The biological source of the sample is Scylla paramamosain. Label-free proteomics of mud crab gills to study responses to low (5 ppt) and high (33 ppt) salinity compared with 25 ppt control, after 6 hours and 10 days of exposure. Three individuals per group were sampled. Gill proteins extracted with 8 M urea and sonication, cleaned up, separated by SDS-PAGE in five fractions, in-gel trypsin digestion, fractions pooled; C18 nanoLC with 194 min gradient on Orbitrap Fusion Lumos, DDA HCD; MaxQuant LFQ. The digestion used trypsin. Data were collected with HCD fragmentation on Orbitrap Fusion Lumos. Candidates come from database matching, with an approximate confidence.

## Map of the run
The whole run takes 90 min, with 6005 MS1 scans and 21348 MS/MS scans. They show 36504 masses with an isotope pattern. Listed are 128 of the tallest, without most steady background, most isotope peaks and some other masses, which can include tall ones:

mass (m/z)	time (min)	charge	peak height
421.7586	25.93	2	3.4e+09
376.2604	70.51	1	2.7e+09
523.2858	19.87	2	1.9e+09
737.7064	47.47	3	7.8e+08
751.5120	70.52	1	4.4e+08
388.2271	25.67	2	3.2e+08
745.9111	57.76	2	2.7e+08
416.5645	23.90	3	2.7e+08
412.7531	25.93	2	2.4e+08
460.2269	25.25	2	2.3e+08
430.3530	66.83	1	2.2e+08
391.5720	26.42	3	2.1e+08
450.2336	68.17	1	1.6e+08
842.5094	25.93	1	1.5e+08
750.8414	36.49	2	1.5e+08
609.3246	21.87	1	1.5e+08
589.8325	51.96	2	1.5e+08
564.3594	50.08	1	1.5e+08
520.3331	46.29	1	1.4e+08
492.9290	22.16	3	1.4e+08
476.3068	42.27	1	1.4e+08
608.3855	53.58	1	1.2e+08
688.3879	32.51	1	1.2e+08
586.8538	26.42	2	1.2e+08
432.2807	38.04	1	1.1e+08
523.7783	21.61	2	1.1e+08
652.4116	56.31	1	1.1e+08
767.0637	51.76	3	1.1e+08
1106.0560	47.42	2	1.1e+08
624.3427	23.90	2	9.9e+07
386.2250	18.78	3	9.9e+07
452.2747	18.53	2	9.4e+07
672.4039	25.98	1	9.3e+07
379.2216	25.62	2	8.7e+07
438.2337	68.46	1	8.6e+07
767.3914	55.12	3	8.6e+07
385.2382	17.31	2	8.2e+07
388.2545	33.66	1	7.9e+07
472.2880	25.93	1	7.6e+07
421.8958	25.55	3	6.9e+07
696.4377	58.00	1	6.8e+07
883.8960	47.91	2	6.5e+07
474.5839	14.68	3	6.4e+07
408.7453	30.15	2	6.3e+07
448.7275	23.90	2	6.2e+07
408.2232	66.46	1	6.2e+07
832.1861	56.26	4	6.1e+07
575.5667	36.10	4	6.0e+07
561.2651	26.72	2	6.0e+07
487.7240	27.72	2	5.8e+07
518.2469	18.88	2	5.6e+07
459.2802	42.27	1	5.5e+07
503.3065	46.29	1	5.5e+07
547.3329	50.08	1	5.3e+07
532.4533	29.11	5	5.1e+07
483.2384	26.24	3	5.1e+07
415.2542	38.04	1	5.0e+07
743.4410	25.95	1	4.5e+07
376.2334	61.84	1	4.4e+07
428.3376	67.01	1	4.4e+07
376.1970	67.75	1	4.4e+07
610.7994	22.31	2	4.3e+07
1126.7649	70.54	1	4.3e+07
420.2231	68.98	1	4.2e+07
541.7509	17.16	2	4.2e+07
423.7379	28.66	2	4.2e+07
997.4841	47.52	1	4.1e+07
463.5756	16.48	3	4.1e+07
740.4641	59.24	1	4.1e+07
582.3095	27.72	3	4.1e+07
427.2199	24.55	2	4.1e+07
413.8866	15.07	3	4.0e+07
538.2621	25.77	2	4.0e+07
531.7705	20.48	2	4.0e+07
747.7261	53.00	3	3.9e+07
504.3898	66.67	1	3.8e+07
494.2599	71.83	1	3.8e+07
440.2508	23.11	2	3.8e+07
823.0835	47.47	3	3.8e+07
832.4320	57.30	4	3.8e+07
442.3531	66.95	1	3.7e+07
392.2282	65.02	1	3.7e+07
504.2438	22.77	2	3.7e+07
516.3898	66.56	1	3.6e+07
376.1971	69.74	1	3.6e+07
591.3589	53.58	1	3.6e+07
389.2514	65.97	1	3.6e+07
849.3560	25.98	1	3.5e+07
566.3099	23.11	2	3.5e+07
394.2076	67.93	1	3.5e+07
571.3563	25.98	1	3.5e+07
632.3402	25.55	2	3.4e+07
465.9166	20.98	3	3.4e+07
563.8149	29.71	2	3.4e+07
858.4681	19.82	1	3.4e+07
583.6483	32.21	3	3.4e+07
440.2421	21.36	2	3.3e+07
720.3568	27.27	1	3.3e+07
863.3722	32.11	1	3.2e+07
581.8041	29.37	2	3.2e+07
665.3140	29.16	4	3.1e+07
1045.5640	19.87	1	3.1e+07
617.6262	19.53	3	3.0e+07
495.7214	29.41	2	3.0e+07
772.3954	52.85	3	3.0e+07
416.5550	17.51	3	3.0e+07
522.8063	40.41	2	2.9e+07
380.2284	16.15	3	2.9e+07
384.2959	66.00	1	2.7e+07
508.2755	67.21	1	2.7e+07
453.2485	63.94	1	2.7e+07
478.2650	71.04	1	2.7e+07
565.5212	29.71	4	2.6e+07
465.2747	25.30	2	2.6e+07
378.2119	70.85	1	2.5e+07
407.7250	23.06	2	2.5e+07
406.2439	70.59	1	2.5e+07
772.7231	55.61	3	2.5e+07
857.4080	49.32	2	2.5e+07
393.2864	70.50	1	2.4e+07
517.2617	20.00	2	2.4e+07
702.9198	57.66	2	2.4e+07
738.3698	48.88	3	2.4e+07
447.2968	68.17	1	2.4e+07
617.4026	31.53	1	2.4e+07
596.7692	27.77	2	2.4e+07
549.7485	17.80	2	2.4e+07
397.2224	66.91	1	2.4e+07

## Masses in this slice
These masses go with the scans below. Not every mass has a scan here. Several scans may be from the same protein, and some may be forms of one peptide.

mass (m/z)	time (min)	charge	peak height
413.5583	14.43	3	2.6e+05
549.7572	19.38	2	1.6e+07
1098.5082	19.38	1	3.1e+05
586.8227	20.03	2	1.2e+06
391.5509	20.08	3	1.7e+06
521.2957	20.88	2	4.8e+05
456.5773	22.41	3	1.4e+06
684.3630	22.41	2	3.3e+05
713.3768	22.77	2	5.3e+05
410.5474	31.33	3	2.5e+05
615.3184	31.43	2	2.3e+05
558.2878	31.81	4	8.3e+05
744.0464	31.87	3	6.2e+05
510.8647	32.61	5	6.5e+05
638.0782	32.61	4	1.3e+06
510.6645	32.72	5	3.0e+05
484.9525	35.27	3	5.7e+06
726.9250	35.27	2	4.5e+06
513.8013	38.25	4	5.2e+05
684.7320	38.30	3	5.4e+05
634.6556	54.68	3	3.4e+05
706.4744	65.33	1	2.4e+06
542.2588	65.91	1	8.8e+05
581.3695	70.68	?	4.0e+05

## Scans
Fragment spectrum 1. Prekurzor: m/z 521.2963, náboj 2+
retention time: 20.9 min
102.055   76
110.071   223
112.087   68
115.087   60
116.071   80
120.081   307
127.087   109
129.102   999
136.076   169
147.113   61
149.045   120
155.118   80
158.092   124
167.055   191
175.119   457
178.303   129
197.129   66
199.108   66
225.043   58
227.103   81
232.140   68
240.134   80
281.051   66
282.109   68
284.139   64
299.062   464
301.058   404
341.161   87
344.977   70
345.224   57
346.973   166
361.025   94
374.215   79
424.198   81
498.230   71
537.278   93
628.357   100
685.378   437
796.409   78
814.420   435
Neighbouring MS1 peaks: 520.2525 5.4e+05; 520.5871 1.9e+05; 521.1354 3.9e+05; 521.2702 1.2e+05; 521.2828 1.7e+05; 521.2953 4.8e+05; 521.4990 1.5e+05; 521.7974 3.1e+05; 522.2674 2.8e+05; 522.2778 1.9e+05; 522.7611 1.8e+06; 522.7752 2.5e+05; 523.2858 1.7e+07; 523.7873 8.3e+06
First choice: VKEGPWLGR
Probability: 0.99
Not ruled out: none in contention
From: Basement membrane-specific heparan sulfate proteoglycan core protein-like (O3P69_003489, A0AAW0UHW4)
Matched peaks: imm. E at 102.055; imm. R-NH3 at 112.087; y1-NH3 at 158.092; y1 at 175.119; b4-NH3++ at 199.108; y2 at 232.140; internal GPW at 341.161; y3 at 345.224; y5 at 628.357; y6 at 685.378; y7-H2O at 796.409; y7 at 814.420

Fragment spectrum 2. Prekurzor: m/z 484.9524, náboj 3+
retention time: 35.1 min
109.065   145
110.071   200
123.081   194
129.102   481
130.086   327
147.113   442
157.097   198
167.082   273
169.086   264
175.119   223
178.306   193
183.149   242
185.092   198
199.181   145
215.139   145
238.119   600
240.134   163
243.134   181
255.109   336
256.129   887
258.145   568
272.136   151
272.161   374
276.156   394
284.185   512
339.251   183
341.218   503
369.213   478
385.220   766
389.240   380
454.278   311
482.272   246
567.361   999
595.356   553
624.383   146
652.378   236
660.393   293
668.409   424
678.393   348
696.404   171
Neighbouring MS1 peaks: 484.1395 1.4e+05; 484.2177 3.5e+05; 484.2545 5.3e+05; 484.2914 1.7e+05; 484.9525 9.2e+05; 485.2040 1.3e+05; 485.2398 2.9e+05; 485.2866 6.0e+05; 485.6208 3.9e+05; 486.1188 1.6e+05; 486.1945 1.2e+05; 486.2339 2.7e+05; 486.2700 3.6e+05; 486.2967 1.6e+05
First choice: LDRPLTPSAIIEK
Probability: 0.99
Not ruled out: none in contention
From: Transferrin-like domain-containing protein (O3P69_000894, A0AAW0UVA1)
Matched peaks: y1-H2O at 129.102; y1-NH3 at 130.086; y1 at 147.113; internal PSA-H2O at 238.119; internal PSA at 256.129; y2-H2O at 258.145; internal SAI at 272.161; y2 at 276.156; internal PSAI at 369.213; b3 at 385.220; y3 at 389.240; a4 at 454.278; b4 at 482.272; a5 at 567.361; b5 at 595.356; y6 at 660.393; a6 at 668.409; b6-H2O at 678.393; b6 at 696.404

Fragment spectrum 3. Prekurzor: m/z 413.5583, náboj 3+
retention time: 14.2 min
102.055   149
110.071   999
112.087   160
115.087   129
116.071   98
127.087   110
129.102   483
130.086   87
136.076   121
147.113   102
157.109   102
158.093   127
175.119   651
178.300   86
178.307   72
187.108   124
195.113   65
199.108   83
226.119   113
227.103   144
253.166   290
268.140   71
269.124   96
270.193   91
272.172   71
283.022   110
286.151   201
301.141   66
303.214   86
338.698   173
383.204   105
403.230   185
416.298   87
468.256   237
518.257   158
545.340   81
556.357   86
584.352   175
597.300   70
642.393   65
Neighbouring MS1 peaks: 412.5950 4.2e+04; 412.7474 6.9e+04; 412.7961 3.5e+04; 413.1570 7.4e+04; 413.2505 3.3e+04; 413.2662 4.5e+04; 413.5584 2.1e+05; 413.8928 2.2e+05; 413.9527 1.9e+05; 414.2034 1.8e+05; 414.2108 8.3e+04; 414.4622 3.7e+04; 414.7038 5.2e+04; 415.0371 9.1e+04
First choice: LRVTNHDVER
Probability: 0.99
Not ruled out: none in contention
From: Transferrin-like domain-containing protein (O3P69_000894, A0AAW0UVA1)
Matched peaks: imm. E at 102.055; imm. H at 110.071; imm. R-NH3 at 112.087; b2-NH3++ at 127.087; y1-H2O at 157.109; y1-NH3 at 158.093; y1 at 175.119; b2-NH3 at 253.166; b2 at 270.193; y2-H2O at 286.151; y3 at 403.230; b8++ at 468.256; y4 at 518.257; a5 at 556.357; b5 at 584.352

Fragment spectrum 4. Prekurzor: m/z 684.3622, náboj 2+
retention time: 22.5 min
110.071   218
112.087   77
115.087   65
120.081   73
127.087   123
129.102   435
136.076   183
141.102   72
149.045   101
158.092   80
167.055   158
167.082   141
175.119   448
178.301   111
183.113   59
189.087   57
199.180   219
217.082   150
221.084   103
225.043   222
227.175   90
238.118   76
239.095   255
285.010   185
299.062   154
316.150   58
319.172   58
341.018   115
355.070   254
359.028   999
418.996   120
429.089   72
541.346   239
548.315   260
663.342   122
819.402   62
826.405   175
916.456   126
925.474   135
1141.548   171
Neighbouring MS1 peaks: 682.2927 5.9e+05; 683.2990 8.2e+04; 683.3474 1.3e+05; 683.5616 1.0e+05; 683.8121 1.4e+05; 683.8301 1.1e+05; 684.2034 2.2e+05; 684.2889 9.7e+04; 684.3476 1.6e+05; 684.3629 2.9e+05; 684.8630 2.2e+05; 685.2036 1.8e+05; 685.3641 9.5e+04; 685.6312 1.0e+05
First choice: LLSEVYDTKSGR
Probability: 0.99
Not ruled out: none in contention
From: Transferrin-like domain-containing protein (O3P69_000894, A0AAW0UVA1)
Matched peaks: imm. R-NH3 at 112.087; imm. Y at 136.076; y1-NH3 at 158.092; y1 at 175.119; a2 at 199.180; b2 at 227.175; internal SEV at 316.150; y3 at 319.172; y5 at 548.315; y6 at 663.342; y7 at 826.405; y8 at 925.474; y10 at 1141.548

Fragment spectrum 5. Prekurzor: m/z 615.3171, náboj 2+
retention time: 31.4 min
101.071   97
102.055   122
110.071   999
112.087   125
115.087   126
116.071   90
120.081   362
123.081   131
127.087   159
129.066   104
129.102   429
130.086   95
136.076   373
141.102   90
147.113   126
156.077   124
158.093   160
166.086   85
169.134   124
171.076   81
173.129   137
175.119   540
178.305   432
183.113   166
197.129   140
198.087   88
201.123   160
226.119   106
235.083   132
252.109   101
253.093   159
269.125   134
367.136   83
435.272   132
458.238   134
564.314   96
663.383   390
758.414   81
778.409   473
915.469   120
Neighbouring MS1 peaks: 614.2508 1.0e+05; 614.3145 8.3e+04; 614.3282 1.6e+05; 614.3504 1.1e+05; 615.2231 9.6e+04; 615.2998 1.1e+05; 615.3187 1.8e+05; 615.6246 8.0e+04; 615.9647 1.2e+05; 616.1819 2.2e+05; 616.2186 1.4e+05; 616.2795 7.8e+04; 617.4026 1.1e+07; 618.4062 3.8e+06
First choice: VTNHDVERLF
Probability: 0.99
Not ruled out: none in contention
From: Transferrin-like domain-containing protein (O3P69_000894, A0AAW0UVA1)
Matched peaks: imm. E at 102.055; imm. H at 110.071; imm. R-NH3 at 112.087; imm. F at 120.081; y1 at 166.086; a2 at 173.129; b2-H2O at 183.113; b2 at 201.123; internal NH at 252.109; internal HD at 253.093; internal NHD at 367.136; y3 at 435.272; y7++ at 458.238; y4 at 564.314; y5 at 663.383; y6 at 778.409; y7 at 915.469

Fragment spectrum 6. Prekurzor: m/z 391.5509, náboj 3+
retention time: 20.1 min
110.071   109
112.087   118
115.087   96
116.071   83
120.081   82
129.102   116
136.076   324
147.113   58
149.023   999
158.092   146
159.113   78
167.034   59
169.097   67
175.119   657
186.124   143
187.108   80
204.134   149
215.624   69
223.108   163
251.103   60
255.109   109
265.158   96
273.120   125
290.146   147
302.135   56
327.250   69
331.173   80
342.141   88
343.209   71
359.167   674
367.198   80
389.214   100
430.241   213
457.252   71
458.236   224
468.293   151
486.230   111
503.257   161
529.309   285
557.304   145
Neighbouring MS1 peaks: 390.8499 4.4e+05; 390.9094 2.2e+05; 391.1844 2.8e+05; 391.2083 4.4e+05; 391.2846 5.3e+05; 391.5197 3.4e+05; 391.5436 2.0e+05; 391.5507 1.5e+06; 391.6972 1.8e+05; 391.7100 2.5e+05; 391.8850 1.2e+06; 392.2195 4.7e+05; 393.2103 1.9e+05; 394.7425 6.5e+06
First choice: SDRVVLNVDR
Probability: 0.99
Not ruled out: none in contention
From: Basement membrane-specific heparan sulfate proteoglycan core protein-like (O3P69_003489, A0AAW0UHW4)
Matched peaks: imm. R-NH3 at 112.087; y1-NH3 at 158.092; y1 at 175.119; y2-NH3 at 273.120; y2 at 290.146; a3 at 331.173; b3-NH3 at 342.141; b3 at 359.167; y3 at 389.214; a4 at 430.241; b4 at 458.236; y4-NH3 at 486.230; y4 at 503.257; a5 at 529.309; b5 at 557.304

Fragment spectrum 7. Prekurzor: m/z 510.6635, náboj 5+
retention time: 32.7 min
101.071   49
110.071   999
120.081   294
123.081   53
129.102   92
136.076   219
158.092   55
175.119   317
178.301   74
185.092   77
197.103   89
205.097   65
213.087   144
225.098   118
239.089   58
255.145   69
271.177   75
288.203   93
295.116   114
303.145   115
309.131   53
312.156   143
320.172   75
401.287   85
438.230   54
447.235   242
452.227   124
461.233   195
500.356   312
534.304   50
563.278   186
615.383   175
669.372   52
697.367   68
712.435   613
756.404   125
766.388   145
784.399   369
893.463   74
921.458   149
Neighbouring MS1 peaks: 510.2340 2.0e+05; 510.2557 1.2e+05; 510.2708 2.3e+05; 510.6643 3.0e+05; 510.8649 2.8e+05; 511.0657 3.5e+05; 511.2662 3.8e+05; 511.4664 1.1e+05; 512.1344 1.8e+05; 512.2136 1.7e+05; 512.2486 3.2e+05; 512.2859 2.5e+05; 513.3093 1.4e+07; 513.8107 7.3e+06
First choice: YRITYSHFGASQTTSHPDVIIR
Probability: 0.99
Not ruled out: none in contention
From: Basement membrane-specific heparan sulfate proteoglycan core protein-like (O3P69_003489, A0AAW0UHW4)
Matched peaks: imm. Q at 101.071; imm. H at 110.071; imm. F at 120.081; imm. Y at 136.076; y1-NH3 at 158.092; y1 at 175.119; internal PD-CO at 185.092; internal SH-CO at 197.103; internal FG at 205.097; internal PD at 213.087; internal SH at 225.098; y2-NH3 at 271.177; y2 at 288.203; b2-NH3 at 303.145; internal PDV at 312.156; b2 at 320.172; y3 at 401.287; b7-H2O++ at 452.227; b7++ at 461.233; y4 at 500.356; b4 at 534.304; b9++ at 563.278; y5 at 615.383; a5 at 669.372; b5 at 697.367; y6 at 712.435; a6 at 756.404; b6-H2O at 766.388; b6 at 784.399; a7 at 893.463; b7 at 921.458

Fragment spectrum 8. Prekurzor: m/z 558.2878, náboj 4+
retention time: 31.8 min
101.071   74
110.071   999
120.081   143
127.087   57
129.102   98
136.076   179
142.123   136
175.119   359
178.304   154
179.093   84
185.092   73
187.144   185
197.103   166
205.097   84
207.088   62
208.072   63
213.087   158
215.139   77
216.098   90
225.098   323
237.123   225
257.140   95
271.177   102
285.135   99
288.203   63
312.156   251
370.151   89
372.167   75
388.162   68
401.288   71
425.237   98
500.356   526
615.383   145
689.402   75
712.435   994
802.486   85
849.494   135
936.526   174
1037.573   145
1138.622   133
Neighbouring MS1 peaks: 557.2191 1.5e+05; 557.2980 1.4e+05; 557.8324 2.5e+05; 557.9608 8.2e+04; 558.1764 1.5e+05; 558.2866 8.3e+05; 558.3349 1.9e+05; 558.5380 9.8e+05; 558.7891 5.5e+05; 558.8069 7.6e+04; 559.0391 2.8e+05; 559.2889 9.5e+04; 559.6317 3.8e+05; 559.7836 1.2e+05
Relative to scan 7, this peptide measures about 319.16 Da lighter. Recurring here: that scan's y1, y2, y3, y4, y5 and y6. Shifted by that mass: scan 7's b4 to 215.139 (b2 here).
First choice: ITYSHFGASQTTSHPDVIIR
Probability: 0.99
Not ruled out: none in contention
From: Basement membrane-specific heparan sulfate proteoglycan core protein-like (O3P69_003489, A0AAW0UHW4)
Matched peaks: imm. Q at 101.071; imm. H at 110.071; imm. F at 120.081; imm. Y at 136.076; y1 at 175.119; internal PD-CO at 185.092; a2 at 187.144; internal SH-CO at 197.103; internal FG at 205.097; internal SH-H2O at 207.088; internal PD at 213.087; b2 at 215.139; internal SQ at 216.098; internal SH at 225.098; internal HF-CO at 257.140; y2-NH3 at 271.177; internal HF at 285.135; y2 at 288.203; internal PDV at 312.156; internal YSH-H2O at 370.151; internal SHF at 372.167; internal YSH at 388.162; y3 at 401.288; internal PDVI at 425.237; y4 at 500.356; y5 at 615.383; y6 at 712.435; y7 at 849.494; y8 at 936.526; y9 at 1037.573; y10 at 1138.622

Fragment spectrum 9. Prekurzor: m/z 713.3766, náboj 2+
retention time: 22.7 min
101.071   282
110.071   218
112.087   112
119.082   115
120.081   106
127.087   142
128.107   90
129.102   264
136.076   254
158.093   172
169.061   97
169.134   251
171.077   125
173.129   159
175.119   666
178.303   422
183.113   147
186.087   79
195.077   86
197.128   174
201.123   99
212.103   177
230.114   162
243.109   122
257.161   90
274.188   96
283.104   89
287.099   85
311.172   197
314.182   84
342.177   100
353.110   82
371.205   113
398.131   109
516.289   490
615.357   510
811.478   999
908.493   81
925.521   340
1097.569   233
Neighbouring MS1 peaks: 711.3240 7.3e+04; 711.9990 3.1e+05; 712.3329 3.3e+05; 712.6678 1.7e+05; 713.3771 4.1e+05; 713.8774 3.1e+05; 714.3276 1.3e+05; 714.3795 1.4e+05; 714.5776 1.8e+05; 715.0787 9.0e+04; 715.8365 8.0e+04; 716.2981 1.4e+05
First choice: VTQGDNPVVGANVR
Probability: 0.99
Not ruled out: none in contention
From: VWFA domain-containing protein (O3P69_004602, A0AAW0UI83)
Matched peaks: imm. Q at 101.071; imm. R-NH3 at 112.087; y1-NH3 at 158.093; internal PV-CO at 169.134; a2 at 173.129; y1 at 175.119; b2-H2O at 183.113; internal QG at 186.087; internal PV at 197.128; b2 at 201.123; internal NP at 212.103; internal TQ at 230.114; internal GAN at 243.109; y2-NH3 at 257.161; y2 at 274.188; internal GDN at 287.099; b3-H2O at 311.172; internal VGAN at 342.177; y3-NH3 at 371.205; y5 at 516.289; y6 at 615.357; y8 at 811.478; y9-NH3 at 908.493; y9 at 925.521; y11 at 1097.569

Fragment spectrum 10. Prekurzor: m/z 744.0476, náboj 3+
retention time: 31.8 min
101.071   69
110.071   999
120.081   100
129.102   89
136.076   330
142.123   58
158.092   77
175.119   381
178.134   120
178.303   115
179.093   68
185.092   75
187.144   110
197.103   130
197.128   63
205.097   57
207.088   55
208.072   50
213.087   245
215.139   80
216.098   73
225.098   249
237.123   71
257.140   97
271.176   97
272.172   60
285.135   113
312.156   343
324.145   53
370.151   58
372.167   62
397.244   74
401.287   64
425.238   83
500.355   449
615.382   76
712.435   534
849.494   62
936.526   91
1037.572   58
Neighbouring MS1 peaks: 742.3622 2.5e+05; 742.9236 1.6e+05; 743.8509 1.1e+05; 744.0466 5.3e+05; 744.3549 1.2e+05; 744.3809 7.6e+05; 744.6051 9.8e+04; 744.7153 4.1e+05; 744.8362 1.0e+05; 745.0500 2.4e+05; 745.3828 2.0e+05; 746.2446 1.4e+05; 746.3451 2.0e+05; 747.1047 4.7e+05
The same neutral mass as scan 8, at another charge and at about the same time. Shared peaks include scan 8's y1, y3, y4, y5, y6, y7, y8 and y9.
First choice: ITYSHFGASQTTSHPDVIIR
Probability: 0.90
Not ruled out: none in contention
From: Basement membrane-specific heparan sulfate proteoglycan core protein-like (O3P69_003489, A0AAW0UHW4)
Matched peaks: imm. Q at 101.071; imm. H at 110.071; imm. F at 120.081; imm. Y at 136.076; y1-NH3 at 158.092; y1 at 175.119; internal PD-CO at 185.092; a2 at 187.144; internal SH-CO at 197.103; b2-H2O at 197.128; internal FG at 205.097; internal SH-H2O at 207.088; internal PD at 213.087; b2 at 215.139; internal SQ at 216.098; internal SH at 225.098; internal HF-CO at 257.140; y2-NH3 at 271.176; internal HF at 285.135; internal PDV at 312.156; internal SHF at 372.167; y3 at 401.287; internal PDVI at 425.238; y4 at 500.355; y5 at 615.382; y6 at 712.435; y7 at 849.494; y8 at 936.526; y9 at 1037.572

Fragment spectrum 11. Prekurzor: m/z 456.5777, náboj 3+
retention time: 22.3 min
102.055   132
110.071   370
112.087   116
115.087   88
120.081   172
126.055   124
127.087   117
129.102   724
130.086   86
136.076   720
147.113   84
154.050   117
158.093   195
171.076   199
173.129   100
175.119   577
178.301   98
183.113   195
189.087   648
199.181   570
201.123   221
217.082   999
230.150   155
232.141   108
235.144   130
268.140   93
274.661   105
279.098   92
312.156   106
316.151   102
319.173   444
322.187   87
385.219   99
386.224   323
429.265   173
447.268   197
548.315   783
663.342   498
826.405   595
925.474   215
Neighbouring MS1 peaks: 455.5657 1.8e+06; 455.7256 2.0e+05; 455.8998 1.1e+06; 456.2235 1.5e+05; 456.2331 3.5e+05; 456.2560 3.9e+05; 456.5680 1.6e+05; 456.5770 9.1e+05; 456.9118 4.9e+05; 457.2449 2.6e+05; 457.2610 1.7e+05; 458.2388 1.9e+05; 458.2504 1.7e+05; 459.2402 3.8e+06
The same neutral mass as scan 4, at another charge and at about the same time. The peaks in common include scan 4's y1, y3, y5, y6, y7 and y8.
First choice: LLSEVYDTKSGR
Probability: 0.95
Not ruled out: LSLEVYDTKSGR [0.05]
From: Transferrin-like domain-containing protein (O3P69_000894, A0AAW0UVA1)
Matched peaks (best match): imm. E at 102.055; imm. R-NH3 at 112.087; imm. Y at 136.076; y1-NH3 at 158.093; internal LS-CO at 173.129; y1 at 175.119; internal LS-H2O at 183.113; internal SE-CO at 189.087; a2 at 199.181; internal LS at 201.123; internal SE at 217.082; internal TK at 230.150; y2 at 232.141; y5++ at 274.661; internal YD at 279.098; internal SEV at 316.151; y3 at 319.173; y4 at 447.268; y5 at 548.315; y6 at 663.342; y7 at 826.405; y8 at 925.474

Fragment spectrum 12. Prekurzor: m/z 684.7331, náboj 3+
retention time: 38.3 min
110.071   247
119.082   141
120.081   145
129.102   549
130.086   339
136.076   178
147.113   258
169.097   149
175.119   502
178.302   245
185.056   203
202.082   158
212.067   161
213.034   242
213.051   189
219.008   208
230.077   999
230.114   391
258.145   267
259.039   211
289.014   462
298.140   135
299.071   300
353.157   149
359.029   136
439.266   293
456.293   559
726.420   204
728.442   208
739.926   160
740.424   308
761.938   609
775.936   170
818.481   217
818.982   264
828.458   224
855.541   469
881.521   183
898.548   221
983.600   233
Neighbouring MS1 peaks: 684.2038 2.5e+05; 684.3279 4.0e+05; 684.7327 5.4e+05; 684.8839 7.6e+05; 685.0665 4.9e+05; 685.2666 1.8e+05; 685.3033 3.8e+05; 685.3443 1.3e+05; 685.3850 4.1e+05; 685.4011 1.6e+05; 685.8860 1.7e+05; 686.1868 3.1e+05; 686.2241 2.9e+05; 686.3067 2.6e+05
First choice: TQITRLDRPLTPSAIIEK
Probability: 0.90
Not ruled out: none in contention
From: Transferrin-like domain-containing protein (O3P69_000894, A0AAW0UVA1)
Matched peaks: y1-H2O at 129.102; y1-NH3 at 130.086; y1 at 147.113; b2 at 230.114; y2-H2O at 258.145; b13++ at 740.424; b14++ at 775.936; b7 at 828.458

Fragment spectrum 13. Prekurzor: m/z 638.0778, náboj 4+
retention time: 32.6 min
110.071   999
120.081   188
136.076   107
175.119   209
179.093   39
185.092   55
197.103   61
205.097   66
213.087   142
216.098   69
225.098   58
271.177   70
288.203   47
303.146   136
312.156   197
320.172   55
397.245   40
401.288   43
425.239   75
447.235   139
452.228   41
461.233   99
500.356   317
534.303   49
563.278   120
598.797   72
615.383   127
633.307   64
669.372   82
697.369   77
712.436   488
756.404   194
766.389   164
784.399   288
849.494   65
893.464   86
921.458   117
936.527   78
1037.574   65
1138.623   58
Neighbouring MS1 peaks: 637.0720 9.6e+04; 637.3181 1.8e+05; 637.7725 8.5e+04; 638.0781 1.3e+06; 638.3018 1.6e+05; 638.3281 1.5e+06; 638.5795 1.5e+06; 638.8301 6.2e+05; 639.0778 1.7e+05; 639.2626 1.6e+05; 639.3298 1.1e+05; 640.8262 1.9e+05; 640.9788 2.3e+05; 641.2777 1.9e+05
Same neutral mass as scan 7, in a different charge state and at about the same time. Recurring here: that scan's b7++, b9++, y1, y2, y3, y4, y5 and y6.
First choice: YRITYSHFGASQTTSHPDVIIR
Probability: 0.99
Not ruled out: none in contention
From: Basement membrane-specific heparan sulfate proteoglycan core protein-like (O3P69_003489, A0AAW0UHW4)
Matched peaks: imm. H at 110.071; imm. F at 120.081; imm. Y at 136.076; y1 at 175.119; internal PD-CO at 185.092; internal SH-CO at 197.103; internal FG at 205.097; internal PD at 213.087; internal SQ at 216.098; internal SH at 225.098; y2-NH3 at 271.177; y2 at 288.203; b2-NH3 at 303.146; internal PDV at 312.156; b2 at 320.172; y3 at 401.288; internal PDVI at 425.239; b7-H2O++ at 452.228; b7++ at 461.233; y4 at 500.356; b4 at 534.303; b9++ at 563.278; b10++ at 598.797; y5 at 615.383; b11-H2O++ at 633.307; a5 at 669.372; b5 at 697.369; y6 at 712.436; a6 at 756.404; b6-H2O at 766.389; b6 at 784.399; y7 at 849.494; a7 at 893.464; b7 at 921.458; y8 at 936.527; y9 at 1037.574; y10 at 1138.623

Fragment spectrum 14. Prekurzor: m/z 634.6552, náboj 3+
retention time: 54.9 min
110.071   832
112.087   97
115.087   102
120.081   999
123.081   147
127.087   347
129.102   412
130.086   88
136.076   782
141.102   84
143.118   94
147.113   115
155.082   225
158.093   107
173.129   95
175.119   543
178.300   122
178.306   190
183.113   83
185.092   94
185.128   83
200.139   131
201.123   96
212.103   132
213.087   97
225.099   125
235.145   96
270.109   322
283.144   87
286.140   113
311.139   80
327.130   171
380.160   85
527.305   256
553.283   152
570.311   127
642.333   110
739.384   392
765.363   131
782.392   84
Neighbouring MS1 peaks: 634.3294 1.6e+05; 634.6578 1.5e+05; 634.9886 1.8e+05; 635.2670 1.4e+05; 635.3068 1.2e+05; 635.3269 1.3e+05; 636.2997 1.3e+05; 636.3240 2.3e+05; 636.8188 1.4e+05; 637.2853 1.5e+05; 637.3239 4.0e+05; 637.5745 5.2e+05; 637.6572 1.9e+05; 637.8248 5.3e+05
First choice: none found

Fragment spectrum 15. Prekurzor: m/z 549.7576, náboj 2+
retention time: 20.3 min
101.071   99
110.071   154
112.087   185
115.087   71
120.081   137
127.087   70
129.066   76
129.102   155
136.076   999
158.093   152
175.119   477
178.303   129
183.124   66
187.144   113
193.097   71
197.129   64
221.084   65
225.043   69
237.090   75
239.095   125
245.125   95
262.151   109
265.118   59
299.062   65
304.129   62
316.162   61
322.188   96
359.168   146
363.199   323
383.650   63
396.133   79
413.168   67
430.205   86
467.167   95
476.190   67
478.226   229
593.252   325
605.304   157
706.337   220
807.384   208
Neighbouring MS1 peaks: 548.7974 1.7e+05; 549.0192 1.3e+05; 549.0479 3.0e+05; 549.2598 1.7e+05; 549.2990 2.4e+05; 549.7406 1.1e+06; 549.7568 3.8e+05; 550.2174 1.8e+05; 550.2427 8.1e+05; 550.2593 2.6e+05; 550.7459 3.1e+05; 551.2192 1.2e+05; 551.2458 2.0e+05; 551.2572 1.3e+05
First choice: AGYTIDDTSR
Probability: 0.99
Not ruled out: none in contention
From: Transferrin-like domain-containing protein (O3P69_000894, A0AAW0UVA1)
Matched peaks: a2 at 101.071; imm. R-NH3 at 112.087; b2 at 129.066; imm. Y at 136.076; y1-NH3 at 158.093; y1 at 175.119; y2-NH3 at 245.125; y2 at 262.151; internal YT at 265.118; y3 at 363.199; y4 at 478.226; y5 at 593.252; y6 at 706.337; y7 at 807.384

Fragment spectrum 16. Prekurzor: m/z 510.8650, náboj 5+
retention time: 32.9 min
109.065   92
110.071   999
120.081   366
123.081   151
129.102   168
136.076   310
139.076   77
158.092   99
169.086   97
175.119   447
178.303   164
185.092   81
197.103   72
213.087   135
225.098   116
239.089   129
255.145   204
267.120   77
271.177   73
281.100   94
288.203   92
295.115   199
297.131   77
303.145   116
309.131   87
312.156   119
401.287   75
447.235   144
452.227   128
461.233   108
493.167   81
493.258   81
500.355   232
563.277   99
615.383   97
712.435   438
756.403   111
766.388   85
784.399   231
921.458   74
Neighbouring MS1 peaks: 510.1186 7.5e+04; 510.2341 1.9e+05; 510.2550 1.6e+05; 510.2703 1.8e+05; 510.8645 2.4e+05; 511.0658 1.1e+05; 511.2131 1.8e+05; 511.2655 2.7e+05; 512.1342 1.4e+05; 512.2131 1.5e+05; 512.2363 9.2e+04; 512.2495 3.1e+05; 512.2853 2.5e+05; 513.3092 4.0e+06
First choice: YRITYSHFGASQTTSHPDVIIR at M+1
Probability: 0.90
Not ruled out: none in contention
From: Basement membrane-specific heparan sulfate proteoglycan core protein-like (O3P69_003489, A0AAW0UHW4)
Matched peaks: imm. H at 110.071; imm. F at 120.081; imm. Y at 136.076; y1-NH3 at 158.092; y1 at 175.119; internal PD-CO at 185.092; internal SH-CO at 197.103; internal PD at 213.087; internal SH at 225.098; y2-NH3 at 271.177; y2 at 288.203; b2-NH3 at 303.145; internal PDV at 312.156; y3 at 401.287; b7-H2O++ at 452.227; b7++ at 461.233; y4 at 500.355; b9++ at 563.277; y5 at 615.383; y6 at 712.435; a6 at 756.403; b6-H2O at 766.388; b6 at 784.399; b7 at 921.458

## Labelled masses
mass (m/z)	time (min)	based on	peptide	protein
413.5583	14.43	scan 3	LRVTNHDVER	Transferrin-like domain-containing protein (A0AAW0UVA1)
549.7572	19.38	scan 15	AGYTIDDTSR	Transferrin-like domain-containing protein (A0AAW0UVA1)
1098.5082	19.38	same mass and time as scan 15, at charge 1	AGYTIDDTSR	Transferrin-like domain-containing protein (A0AAW0UVA1)
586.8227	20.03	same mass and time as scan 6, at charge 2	SDRVVLNVDR	Basement membrane-specific heparan sulfate proteoglycan core protein-like (A0AAW0UHW4)
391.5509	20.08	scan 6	SDRVVLNVDR	Basement membrane-specific heparan sulfate proteoglycan core protein-like (A0AAW0UHW4)
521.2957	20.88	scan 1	VKEGPWLGR	Basement membrane-specific heparan sulfate proteoglycan core protein-like (A0AAW0UHW4)
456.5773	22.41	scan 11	LLSEVYDTKSGR	Transferrin-like domain-containing protein (A0AAW0UVA1)
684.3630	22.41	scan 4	LLSEVYDTKSGR	Transferrin-like domain-containing protein (A0AAW0UVA1)
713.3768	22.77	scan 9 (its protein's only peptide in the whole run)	VTQGDNPVVGANVR	VWFA domain-containing protein (A0AAW0UI83) (rests on one peptide)
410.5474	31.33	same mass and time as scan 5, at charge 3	VTNHDVERLF	Transferrin-like domain-containing protein (A0AAW0UVA1)
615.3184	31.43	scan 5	VTNHDVERLF	Transferrin-like domain-containing protein (A0AAW0UVA1)
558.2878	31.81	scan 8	ITYSHFGASQTTSHPDVIIR	Basement membrane-specific heparan sulfate proteoglycan core protein-like (A0AAW0UHW4)
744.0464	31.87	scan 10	ITYSHFGASQTTSHPDVIIR	Basement membrane-specific heparan sulfate proteoglycan core protein-like (A0AAW0UHW4)
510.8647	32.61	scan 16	YRITYSHFGASQTTSHPDVIIR at M+1	Basement membrane-specific heparan sulfate proteoglycan core protein-like (A0AAW0UHW4)
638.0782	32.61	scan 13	YRITYSHFGASQTTSHPDVIIR	Basement membrane-specific heparan sulfate proteoglycan core protein-like (A0AAW0UHW4)
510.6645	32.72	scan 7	YRITYSHFGASQTTSHPDVIIR	Basement membrane-specific heparan sulfate proteoglycan core protein-like (A0AAW0UHW4)
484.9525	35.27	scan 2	LDRPLTPSAIIEK	Transferrin-like domain-containing protein (A0AAW0UVA1)
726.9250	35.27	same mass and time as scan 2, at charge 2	LDRPLTPSAIIEK	Transferrin-like domain-containing protein (A0AAW0UVA1)
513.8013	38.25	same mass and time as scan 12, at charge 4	TQITRLDRPLTPSAIIEK	Transferrin-like domain-containing protein (A0AAW0UVA1)
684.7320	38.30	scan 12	TQITRLDRPLTPSAIIEK	Transferrin-like domain-containing protein (A0AAW0UVA1)
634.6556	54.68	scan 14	unassigned	-
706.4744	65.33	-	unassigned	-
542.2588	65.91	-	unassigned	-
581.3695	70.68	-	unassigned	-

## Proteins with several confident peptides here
- Scans 1, 6, 7, 8, 10, 13 and 16: 4 peptides of Basement membrane-specific heparan sulfate proteoglycan core protein-like (O3P69_003489, A0AAW0UHW4). These scans cover residues 2150-2159, 2192-2213 and 2337-2345 of its 2412 residues.
- Scans 2, 3, 4, 5, 11, 12 and 15: 6 peptides of Transferrin-like domain-containing protein (O3P69_000894, A0AAW0UVA1). These scans cover residues 279-290, 360-387 and 462-473 of its 1377 residues.